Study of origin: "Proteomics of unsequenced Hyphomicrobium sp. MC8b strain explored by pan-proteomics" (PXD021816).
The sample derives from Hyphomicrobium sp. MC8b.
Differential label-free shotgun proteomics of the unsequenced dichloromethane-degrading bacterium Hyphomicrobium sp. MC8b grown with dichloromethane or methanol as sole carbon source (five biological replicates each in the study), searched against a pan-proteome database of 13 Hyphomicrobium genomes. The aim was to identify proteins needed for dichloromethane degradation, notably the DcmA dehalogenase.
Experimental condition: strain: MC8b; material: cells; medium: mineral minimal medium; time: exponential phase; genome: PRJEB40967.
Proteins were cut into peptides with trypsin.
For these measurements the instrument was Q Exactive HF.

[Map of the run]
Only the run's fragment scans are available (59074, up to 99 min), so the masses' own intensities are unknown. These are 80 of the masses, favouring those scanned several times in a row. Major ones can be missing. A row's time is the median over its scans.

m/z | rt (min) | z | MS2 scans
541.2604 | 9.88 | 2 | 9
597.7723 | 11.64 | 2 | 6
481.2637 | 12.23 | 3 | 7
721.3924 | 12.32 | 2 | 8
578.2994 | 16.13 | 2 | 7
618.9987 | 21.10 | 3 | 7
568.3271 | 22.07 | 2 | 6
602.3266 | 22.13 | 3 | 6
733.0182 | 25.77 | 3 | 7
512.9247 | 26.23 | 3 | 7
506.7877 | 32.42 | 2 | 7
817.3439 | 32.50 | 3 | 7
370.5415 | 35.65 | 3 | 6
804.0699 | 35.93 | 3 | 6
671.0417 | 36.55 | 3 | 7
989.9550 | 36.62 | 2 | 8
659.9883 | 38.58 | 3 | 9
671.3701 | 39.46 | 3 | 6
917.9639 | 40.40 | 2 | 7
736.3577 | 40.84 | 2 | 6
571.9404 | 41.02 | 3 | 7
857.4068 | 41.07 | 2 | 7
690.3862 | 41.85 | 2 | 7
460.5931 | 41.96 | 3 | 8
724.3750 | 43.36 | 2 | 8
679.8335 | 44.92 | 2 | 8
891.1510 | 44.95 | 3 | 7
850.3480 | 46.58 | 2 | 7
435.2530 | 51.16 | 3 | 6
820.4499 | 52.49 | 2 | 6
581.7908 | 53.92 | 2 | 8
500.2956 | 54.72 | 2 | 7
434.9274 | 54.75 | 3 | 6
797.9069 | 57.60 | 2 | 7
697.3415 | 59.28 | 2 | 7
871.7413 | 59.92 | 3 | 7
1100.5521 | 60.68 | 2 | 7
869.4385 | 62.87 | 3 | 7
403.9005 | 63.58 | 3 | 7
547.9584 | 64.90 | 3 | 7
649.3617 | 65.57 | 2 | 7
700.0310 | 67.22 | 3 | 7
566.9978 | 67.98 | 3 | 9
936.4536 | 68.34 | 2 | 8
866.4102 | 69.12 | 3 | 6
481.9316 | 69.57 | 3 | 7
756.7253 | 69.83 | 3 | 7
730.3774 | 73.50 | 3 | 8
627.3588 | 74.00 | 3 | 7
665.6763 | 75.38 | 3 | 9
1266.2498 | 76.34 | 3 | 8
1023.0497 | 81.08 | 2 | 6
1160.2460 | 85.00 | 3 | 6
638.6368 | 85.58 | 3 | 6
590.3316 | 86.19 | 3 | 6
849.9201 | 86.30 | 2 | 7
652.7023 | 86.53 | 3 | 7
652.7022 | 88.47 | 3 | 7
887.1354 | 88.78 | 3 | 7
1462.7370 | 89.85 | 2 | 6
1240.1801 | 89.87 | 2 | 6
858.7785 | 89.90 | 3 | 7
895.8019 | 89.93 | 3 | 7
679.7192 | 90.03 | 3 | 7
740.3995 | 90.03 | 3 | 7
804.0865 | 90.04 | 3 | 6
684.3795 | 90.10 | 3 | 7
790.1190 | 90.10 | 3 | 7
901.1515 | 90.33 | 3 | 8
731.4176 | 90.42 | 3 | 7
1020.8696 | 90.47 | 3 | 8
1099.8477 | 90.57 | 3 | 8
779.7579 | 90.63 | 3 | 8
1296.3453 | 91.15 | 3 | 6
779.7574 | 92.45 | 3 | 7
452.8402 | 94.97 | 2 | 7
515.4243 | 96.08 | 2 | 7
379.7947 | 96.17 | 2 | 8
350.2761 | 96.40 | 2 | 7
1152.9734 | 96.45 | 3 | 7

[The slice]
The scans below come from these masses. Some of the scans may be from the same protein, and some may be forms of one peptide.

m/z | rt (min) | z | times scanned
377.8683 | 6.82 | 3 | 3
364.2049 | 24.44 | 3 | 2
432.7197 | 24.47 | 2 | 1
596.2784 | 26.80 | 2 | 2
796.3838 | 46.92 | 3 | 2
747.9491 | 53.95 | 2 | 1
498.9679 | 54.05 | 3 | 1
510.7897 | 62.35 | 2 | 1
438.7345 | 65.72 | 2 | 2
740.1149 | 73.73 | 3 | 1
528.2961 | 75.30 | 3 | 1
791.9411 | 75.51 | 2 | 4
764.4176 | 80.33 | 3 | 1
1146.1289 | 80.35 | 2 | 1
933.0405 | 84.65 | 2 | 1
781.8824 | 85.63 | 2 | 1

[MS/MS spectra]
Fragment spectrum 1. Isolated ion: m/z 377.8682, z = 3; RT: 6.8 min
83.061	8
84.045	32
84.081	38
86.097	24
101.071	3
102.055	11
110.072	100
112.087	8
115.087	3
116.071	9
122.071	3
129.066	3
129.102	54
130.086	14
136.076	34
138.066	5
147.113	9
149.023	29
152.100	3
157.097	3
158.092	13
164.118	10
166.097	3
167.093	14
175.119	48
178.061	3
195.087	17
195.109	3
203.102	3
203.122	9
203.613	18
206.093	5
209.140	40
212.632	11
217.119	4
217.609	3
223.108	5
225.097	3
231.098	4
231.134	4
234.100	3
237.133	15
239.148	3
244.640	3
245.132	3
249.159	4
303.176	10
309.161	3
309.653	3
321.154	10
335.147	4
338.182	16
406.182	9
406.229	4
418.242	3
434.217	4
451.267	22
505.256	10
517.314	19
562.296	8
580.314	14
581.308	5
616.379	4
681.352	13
Interpreted peaks: {"y1 +R": 175.119, "y2 +Y": 338.182, "y3 +I": 451.267, "y4 +E": 580.314, "y5 +T": 681.352, "y1-NH3": 158.092, "y2-NH3": 321.154, "y4-H2O": 562.296, "b2-H2O": 239.148, "b4-NH3": 434.217, "b4-H2O++": 217.119, "b4-NH3++": 217.609, "a1": 101.071, "E-H2O immonium": 84.045, "K-NH3 immonium": 84.081, "L/I immonium": 86.097, "E immonium": 102.055, "H immonium": 110.072, "R-NH3 immonium": 112.087, "Y immonium": 136.076}
Match: QKGHTEIYR
Confidence: 0.75
Other possibilities: QKGHTELYR, 0.20
Mass alone cannot separate the I and L versions.
From: Nitrogen regulatory protein P-II (SAMN04488557_3300, A0A1I7NSQ5, Hyphomicrobium facile)

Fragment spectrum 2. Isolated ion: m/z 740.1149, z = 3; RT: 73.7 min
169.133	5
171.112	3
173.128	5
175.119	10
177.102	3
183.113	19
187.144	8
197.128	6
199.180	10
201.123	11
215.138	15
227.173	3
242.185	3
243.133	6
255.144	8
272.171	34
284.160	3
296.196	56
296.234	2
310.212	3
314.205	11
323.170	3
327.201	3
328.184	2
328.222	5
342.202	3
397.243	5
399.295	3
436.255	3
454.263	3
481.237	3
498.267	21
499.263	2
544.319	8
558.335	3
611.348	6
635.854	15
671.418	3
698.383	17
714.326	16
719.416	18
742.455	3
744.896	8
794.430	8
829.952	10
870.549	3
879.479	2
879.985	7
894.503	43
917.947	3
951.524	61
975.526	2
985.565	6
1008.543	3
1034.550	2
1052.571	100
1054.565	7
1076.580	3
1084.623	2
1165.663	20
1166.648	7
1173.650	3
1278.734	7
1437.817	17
Interpreted peaks: {"y1 +R": 175.119, "y5": 558.335, "y6 +L": 671.418, "y7 +A": 742.455, "y8 +K": 870.549, "y14": 1437.817, "y14++": 719.416, "b2 +IK": 242.185, "b3-H2O++": 169.133}
Match: IKIEVVVPGAQVDKALAAIQR
Confidence: 0.90
From: Nitrogen regulatory protein P-II (SAMN04488557_3300, A0A1I7NSQ5, Hyphomicrobium facile)

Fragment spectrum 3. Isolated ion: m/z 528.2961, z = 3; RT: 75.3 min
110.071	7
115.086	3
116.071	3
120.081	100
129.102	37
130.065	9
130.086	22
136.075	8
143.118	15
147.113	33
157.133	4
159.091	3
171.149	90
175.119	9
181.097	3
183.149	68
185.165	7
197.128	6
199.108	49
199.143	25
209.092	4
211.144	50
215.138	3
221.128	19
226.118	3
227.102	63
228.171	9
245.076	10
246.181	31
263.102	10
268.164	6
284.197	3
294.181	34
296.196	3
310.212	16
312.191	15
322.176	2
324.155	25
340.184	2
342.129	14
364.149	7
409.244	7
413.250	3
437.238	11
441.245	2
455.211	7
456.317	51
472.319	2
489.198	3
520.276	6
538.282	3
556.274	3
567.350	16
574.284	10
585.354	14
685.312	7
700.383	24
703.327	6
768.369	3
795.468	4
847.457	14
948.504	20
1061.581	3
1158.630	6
Interpreted peaks: no ion series assigned
Match: unknown

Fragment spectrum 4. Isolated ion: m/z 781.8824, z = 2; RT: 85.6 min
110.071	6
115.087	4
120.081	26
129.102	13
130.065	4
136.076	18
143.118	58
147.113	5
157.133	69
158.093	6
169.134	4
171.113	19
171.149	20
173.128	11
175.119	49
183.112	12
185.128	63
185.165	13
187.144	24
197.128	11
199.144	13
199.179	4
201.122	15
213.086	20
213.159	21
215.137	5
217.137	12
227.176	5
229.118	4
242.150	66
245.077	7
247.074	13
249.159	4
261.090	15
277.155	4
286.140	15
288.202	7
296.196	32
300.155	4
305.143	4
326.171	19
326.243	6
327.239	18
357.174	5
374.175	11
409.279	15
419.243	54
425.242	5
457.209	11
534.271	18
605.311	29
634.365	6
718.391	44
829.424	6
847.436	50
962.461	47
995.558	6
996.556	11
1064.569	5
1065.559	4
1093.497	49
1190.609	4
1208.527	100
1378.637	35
Interpreted peaks: {"y1 +R": 175.119, "y2 +I": 288.202, "y3 +M": 419.243, "y4 +D": 534.271, "y5 +A": 605.311, "y6 +L": 718.391, "y7 +E": 847.436, "y8 +D": 962.461, "y9 +M": 1093.497, "y10 +D": 1208.527, "y12 +GI": 1378.637, "b2 +AI": 185.128, "b3 +G": 242.150, "y1-NH3": 158.093, "y7-H2O": 829.424, "a2": 157.133, "internal-IG-CO": 143.118, "internal-IG": 171.113, "internal-ID-CO": 201.122, "internal-ID": 229.118, "internal-DE": 245.077, "internal-DM": 247.074, "internal-GID": 286.140, "internal-LAD": 300.155}
Match: AIGIDMDELADMIR
Confidence: 0.99
From: RNA polymerase sigma-54 factor (SAMN04488557_0275, A0A1I7MUA6, Hyphomicrobium facile)

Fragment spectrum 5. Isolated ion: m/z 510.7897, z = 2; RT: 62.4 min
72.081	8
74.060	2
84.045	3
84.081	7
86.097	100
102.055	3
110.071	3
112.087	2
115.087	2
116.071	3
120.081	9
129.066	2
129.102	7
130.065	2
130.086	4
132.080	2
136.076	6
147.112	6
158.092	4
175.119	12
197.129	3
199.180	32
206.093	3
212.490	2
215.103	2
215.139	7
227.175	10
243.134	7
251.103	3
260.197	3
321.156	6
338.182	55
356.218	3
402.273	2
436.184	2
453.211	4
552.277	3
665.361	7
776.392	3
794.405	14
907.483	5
Interpreted peaks: {"y1 +R": 175.119, "y2 +Y": 338.182, "y3 +D": 453.211, "y4 +V": 552.277, "y5 +L": 665.361, "y6 +E": 794.405, "y7 +L": 907.483, "b2 +IL": 227.175, "b3 +E": 356.218, "y1-NH3": 158.092, "y2-NH3": 321.156, "y3-NH3": 436.184, "y6-H2O": 776.392, "a2": 199.180, "internal-VD": 215.103, "internal-LE-CO": 215.139, "internal-LE": 243.134, "V immonium": 72.081, "E-H2O immonium": 84.045, "L/I immonium": 86.097, "E immonium": 102.055, "R-NH3 immonium": 112.087, "Y immonium": 136.076}
Match: ILELVDYR
Confidence: 0.99
From: Acetoacetate decarboxylase (adc, N0B5W6, Hyphomicrobium denitrificans)

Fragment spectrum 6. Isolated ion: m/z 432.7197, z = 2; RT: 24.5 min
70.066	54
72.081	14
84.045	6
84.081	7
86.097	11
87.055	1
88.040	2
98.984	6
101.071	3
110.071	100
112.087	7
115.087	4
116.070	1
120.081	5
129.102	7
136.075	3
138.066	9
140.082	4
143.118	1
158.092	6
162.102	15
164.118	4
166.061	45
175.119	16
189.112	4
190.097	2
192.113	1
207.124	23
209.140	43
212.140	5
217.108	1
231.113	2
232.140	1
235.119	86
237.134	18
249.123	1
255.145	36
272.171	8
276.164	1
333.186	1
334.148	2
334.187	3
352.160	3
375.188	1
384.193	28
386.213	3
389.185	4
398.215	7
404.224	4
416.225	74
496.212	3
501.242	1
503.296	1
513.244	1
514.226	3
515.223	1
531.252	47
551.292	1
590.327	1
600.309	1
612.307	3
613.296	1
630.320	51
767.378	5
Interpreted peaks: {"y1 +R": 175.119, "y2 +P": 272.171, "y4 +GS": 416.225, "y5 +D": 531.252, "y6 +V": 630.320, "y7 +H": 767.378, "y7++": 384.193, "b2 +PH": 235.119, "b3 +V": 334.187, "y1-NH3": 158.092, "y2-NH3": 255.145, "y4-H2O": 398.215, "y5-H2O": 513.244, "y5-NH3": 514.226, "y6-H2O": 612.307, "y6-NH3": 613.296, "y7-H2O++": 375.188, "b2-H2O": 217.108, "a2": 207.124, "internal-HV-CO": 209.140, "internal-HV": 237.134, "internal-HVD": 352.160, "P immonium": 70.066, "V immonium": 72.081, "D immonium": 88.040, "H immonium": 110.071, "R-NH3 immonium": 112.087}
Match: PHVDGSPR
Confidence: 0.99
From: Acetoacetate decarboxylase (adc, N0B5W6, Hyphomicrobium denitrificans)

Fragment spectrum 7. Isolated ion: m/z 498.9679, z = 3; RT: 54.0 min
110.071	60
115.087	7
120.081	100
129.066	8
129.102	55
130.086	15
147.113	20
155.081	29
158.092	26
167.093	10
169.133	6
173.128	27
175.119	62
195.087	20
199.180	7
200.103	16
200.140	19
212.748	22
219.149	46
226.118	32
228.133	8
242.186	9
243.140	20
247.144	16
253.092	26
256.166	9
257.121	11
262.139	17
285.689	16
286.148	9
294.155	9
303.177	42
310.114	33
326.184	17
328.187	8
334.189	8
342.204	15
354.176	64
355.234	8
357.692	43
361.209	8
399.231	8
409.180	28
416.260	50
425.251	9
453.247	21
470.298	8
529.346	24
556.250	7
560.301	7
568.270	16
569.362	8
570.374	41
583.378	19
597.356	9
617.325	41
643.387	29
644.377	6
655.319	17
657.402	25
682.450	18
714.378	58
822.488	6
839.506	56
Compared with scan 2, the neutral mass is about 723.44 Da lighter. Recurring here: that scan's b2. Moved by the same mass, divided by the ion's charge: scan 2's y8 to 147.113 (y1 here), y14 to 714.378 (y7 here), y14++ to 357.692 (y7++ here).
Interpreted peaks: {"y1 +K": 147.113, "y2 +D": 262.139, "y3 +V": 361.209, "y5 +AQ": 560.301, "y6 +G": 617.325, "y7 +P": 714.378, "y7++": 357.692, "b2 +IK": 242.186, "b5 +IEV": 583.378, "b6 +V": 682.450, "y1-H2O": 129.102, "y1-NH3": 130.086, "b3-H2O++": 169.133}
Match: IKIEVVVPGAQVDK
Confidence: 0.99
From: Nitrogen regulatory protein P-II (SAMN04488557_3300, A0A1I7NSQ5, Hyphomicrobium facile)

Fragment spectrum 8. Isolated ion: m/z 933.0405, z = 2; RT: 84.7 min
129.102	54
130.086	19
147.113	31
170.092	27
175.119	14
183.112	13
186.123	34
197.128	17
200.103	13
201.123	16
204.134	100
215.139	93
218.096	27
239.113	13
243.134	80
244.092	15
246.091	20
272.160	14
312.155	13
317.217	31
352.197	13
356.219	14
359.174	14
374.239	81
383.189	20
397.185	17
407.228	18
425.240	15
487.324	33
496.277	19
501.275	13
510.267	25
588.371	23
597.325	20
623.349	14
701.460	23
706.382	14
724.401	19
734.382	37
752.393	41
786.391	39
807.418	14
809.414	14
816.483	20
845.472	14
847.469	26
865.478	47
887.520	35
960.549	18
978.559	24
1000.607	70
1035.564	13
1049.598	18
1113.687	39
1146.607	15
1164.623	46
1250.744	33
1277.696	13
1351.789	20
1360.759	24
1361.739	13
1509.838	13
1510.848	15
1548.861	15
Interpreted peaks: {"y1 +K": 147.113, "y2 +G": 204.134, "y3 +L": 317.217, "y4 +G": 374.239, "y5 +L": 487.324, "y6 +T": 588.371, "y7 +L": 701.460, "y8 +D": 816.483, "y9 +A": 887.520, "y10 +L": 1000.607, "y11 +I": 1113.687, "y12 +H": 1250.744, "y13 +T": 1351.789, "b2 +E[Methyl]V": 243.134, "b3 +I": 356.219, "b7": 752.393, "b8 +I": 865.478, "b9 +L": 978.559, "b10 +A": 1049.598, "b11 +D": 1164.623, "b15": 1548.861, "y1-H2O": 129.102, "y1-NH3": 130.086, "y2-H2O": 186.123, "b4-H2O": 425.240, "b5-H2O": 496.277, "b6-H2O": 597.325, "b7-H2O": 734.382, "b8-H2O": 847.469, "b9-H2O": 960.549, "b11-H2O": 1146.607, "a2": 215.139, "a7": 724.401, "internal-IS-H2O": 183.112, "internal-IS": 201.123, "internal-TH": 239.113, "internal-ISA": 272.160, "internal-THI": 352.197, "internal-SATH": 397.185}
Match: E[Methyl]VISATHILADLTLGLGK
Confidence: 0.90
From: Acetoacetate decarboxylase (adc, N0B5W6, Hyphomicrobium denitrificans)

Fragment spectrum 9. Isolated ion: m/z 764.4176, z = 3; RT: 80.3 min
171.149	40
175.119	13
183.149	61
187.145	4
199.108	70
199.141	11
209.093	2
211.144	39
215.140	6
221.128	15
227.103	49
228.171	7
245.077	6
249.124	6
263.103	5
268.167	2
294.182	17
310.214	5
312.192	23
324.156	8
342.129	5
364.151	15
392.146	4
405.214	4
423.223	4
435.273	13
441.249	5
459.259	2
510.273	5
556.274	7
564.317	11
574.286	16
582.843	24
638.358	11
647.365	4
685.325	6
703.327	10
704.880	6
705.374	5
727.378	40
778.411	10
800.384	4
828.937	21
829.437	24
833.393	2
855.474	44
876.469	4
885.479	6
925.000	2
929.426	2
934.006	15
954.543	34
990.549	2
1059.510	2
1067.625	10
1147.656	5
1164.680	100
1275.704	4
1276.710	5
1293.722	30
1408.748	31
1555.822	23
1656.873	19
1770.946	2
Interpreted peaks: no ion series assigned
Match: unidentified

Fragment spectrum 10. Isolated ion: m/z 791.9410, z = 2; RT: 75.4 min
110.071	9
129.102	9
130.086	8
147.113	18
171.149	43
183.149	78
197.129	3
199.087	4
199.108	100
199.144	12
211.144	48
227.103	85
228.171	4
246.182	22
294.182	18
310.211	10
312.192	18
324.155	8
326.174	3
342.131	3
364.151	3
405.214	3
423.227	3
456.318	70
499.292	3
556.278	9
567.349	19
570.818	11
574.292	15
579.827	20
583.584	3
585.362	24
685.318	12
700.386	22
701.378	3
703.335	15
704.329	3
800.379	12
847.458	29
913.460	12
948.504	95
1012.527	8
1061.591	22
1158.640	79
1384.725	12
Interpreted peaks: no ion series assigned
Match: unassigned

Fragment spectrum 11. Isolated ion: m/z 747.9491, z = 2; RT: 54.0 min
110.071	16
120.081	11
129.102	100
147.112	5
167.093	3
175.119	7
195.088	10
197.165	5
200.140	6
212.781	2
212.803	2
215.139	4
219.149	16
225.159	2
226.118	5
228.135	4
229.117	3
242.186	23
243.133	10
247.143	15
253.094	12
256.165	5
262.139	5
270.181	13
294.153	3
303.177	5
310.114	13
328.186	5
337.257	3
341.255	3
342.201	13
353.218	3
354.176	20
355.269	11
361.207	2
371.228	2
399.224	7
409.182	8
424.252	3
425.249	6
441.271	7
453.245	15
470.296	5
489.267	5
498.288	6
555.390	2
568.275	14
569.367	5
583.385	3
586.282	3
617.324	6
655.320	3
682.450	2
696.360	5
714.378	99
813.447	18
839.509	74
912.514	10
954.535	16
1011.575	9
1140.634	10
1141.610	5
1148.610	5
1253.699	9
Same neutral mass as scan 7, in a different charge state and at about the same time. Shared peaks include scan 7's b2, b5, b6, y1, y2, y3, y6 and y7.
Interpreted peaks: {"y1 +K": 147.112, "y2 +D": 262.139, "y3 +V": 361.207, "y4 +Q": 489.267, "y6 +GA": 617.324, "y7 +P": 714.378, "y8 +V": 813.447, "y9 +V": 912.514, "y10 +V": 1011.575, "y11 +E": 1140.634, "y12 +I": 1253.699, "b2 +IK": 242.186, "b3 +I": 355.269, "b5 +EV": 583.385, "b6 +V": 682.450, "y1-H2O": 129.102, "y7-H2O": 696.360, "b2-NH3": 225.159, "b3-H2O": 337.257, "a5": 555.390, "internal-PGA": 226.118, "internal-EVV": 328.186, "internal-IEV": 342.201, "internal-VVPG": 353.218, "internal-PGAQ": 354.176, "internal-KIE": 371.228, "internal-IEVV": 441.271, "internal-PGAQV": 453.245, "internal-KIEV": 470.296, "internal-PGAQVD": 568.275}
Match: IKIEVVVPGAQVDK
Confidence: 0.99
From: Nitrogen regulatory protein P-II (SAMN04488557_3300, A0A1I7NSQ5, Hyphomicrobium facile)

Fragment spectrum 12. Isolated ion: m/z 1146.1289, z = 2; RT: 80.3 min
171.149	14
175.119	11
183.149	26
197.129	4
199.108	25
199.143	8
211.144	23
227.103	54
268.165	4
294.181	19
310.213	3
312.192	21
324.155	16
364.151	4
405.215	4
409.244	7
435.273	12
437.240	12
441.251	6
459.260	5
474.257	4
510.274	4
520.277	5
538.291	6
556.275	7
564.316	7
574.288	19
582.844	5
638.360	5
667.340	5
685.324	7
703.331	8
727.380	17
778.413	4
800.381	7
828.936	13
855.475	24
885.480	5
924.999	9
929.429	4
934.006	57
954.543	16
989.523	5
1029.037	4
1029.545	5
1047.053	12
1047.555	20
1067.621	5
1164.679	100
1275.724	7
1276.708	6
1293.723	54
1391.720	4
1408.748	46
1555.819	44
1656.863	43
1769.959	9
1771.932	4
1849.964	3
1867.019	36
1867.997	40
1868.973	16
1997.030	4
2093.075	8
Interpreted peaks: no ion series assigned
Match: no reliable match

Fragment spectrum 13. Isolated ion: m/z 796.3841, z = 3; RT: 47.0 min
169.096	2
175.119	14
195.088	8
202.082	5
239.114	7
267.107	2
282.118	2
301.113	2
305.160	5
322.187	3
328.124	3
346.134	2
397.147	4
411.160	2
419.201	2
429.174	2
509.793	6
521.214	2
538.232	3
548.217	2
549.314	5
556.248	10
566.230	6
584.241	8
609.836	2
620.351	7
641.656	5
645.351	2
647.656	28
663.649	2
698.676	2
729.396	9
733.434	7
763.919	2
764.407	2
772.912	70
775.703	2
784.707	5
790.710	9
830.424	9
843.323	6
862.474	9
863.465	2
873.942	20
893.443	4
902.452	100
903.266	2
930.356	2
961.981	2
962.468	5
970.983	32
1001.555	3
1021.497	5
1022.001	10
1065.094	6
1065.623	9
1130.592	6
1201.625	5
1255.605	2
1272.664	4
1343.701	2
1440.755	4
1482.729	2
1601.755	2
Interpreted peaks: no ion series assigned
Match: unidentified

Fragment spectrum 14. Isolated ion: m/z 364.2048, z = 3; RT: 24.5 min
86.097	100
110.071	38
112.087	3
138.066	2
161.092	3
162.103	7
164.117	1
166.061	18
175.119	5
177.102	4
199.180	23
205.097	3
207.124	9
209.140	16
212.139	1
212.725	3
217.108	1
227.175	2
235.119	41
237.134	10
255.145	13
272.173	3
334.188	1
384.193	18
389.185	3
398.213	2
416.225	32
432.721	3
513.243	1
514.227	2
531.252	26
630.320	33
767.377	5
Compared with scan 6, the neutral mass is about 226.17 Da heavier. The peaks in common include that scan's y1, y2, y4, y5, y6, y7 and y7++.
Interpreted peaks: {"y1 +R": 175.119, "y2 +P": 272.173, "y4 +GS": 416.225, "y5 +D": 531.252, "y6 +V": 630.320, "y7 +H": 767.377, "y7++": 384.193, "y8++ +P": 432.721, "b2 +II": 227.175, "y2-NH3": 255.145, "y4-H2O": 398.213, "y5-H2O": 513.243, "y5-NH3": 514.227, "a2": 199.180, "internal-PH-CO": 207.124, "internal-HV-CO": 209.140, "internal-PH": 235.119, "internal-HV": 237.134, "internal-PHV": 334.188, "L/I immonium": 86.097, "H immonium": 110.071, "R-NH3 immonium": 112.087}
Match: IIPHVDGSPR
Confidence: 0.99
From: Acetoacetate decarboxylase (adc, N0B5W6, Hyphomicrobium denitrificans)

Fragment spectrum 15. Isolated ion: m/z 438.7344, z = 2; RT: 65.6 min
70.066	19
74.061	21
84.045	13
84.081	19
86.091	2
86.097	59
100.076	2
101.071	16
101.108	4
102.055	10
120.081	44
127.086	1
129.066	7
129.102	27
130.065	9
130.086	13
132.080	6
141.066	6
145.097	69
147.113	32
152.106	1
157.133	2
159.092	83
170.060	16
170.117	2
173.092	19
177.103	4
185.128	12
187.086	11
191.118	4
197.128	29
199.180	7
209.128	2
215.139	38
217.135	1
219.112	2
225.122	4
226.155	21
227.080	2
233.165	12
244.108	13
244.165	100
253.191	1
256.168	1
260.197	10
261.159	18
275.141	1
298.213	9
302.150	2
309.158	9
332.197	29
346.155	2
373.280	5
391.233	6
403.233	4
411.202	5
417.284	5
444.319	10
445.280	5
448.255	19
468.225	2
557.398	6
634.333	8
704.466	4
Interpreted peaks: {"y1 +K": 147.113, "y2 +P": 244.165, "y3 +F": 391.233, "y4 +G": 448.255, "y5 +W": 634.333, "y1-H2O": 129.102, "y1-NH3": 130.086, "y2-H2O": 226.155, "y5-NH3++": 309.158, "b2-H2O": 225.122, "b3-H2O": 411.202, "b4-H2O": 468.225, "a1": 102.055, "a2": 215.139, "internal-WG": 244.108, "internal-GFP": 302.150, "P immonium": 70.066, "E-H2O immonium": 84.045, "K-NH3 immonium": 84.081, "L/I immonium": 86.097, "K immonium": 101.108, "F immonium": 120.081, "W immonium": 159.092}
Match: ELWGFPK
Confidence: 0.90
Other possibilities: EIWGFPK, 0.05
Mass alone cannot separate the I and L versions.
From: Acetoacetate decarboxylase (adc, N0B5W6, Hyphomicrobium denitrificans)
Apparently also in the isolation window: TAFIALIK [z=2] - b2 173.092, y2 260.197, y3 373.280, y4 444.319, y5 557.398, y6 704.466

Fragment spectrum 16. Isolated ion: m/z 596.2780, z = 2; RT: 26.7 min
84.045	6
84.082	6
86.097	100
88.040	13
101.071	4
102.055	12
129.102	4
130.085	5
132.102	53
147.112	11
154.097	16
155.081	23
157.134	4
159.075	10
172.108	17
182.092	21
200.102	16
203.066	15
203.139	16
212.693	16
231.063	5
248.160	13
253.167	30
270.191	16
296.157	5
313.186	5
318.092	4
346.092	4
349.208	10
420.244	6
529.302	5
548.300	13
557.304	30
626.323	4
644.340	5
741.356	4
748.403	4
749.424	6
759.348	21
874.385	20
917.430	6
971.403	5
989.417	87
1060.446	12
Interpreted peaks: {"y1 +L": 132.102, "y2 +A": 203.139, "b2 +IR": 270.191, "b5 +TGE": 557.304, "b6 +S": 644.340, "b8 +DD": 874.385, "b9 +D": 989.417, "b10 +A": 1060.446, "b2-NH3": 253.167, "b6-H2O": 626.323, "b7-H2O": 741.356, "b9-H2O": 971.403, "internal-TG": 159.075, "internal-SD": 203.066, "internal-DD": 231.063, "internal-SDD": 318.092, "E-H2O immonium": 84.045, "L/I immonium": 86.097, "D immonium": 88.040, "E immonium": 102.055}
Match: IRTGESDDDAL
Confidence: 0.99
From: Nitrogen regulatory protein P-II (SAMN04488557_3300, A0A1I7NSQ5, Hyphomicrobium facile)
Apparently also in the isolation window: QALETVGAATTK [z=2] - y1 147.112, b2 200.102, y2 248.160, b3 313.186, y3 349.208, y4 420.244, y6 548.300

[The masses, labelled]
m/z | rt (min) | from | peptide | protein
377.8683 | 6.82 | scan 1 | QKGHTEIYR (I or L uncertain) | Nitrogen regulatory protein P-II (A0A1I7NSQ5)
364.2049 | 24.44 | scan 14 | IIPHVDGSPR | adc
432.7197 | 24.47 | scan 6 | PHVDGSPR | adc
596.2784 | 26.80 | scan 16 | IRTGESDDDAL | Nitrogen regulatory protein P-II (A0A1I7NSQ5)
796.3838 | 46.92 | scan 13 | no label | -
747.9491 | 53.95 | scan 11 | IKIEVVVPGAQVDK | Nitrogen regulatory protein P-II (A0A1I7NSQ5)
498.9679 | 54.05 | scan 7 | IKIEVVVPGAQVDK | Nitrogen regulatory protein P-II (A0A1I7NSQ5)
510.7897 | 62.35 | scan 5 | ILELVDYR | adc
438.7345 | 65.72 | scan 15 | ELWGFPK | adc
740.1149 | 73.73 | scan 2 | IKIEVVVPGAQVDKALAAIQR | Nitrogen regulatory protein P-II (A0A1I7NSQ5)
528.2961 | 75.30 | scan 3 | no label | -
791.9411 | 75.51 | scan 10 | no label | -
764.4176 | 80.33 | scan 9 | no label | -
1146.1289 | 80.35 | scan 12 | no label | -
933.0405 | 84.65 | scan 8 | E[Methyl]VISATHILADLTLGLGK | adc
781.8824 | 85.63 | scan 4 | AIGIDMDELADMIR | RNA polymerase sigma-54 factor (A0A1I7MUA6)

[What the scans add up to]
- Scans 1, 2, 7, 11 and 16: 4 peptides of Nitrogen regulatory protein P-II (SAMN04488557_3300, A0A1I7NSQ5, Hyphomicrobium facile). These scans cover residues 39-47, 59-79 and 102-112 of its 112 residues.
- Scans 5, 6, 8, 14 and 15: 5 peptides of Acetoacetate decarboxylase (adc, N0B5W6, Hyphomicrobium denitrificans). These scans cover residues 110-116, 171-188 and 221-238 of its 252 residues.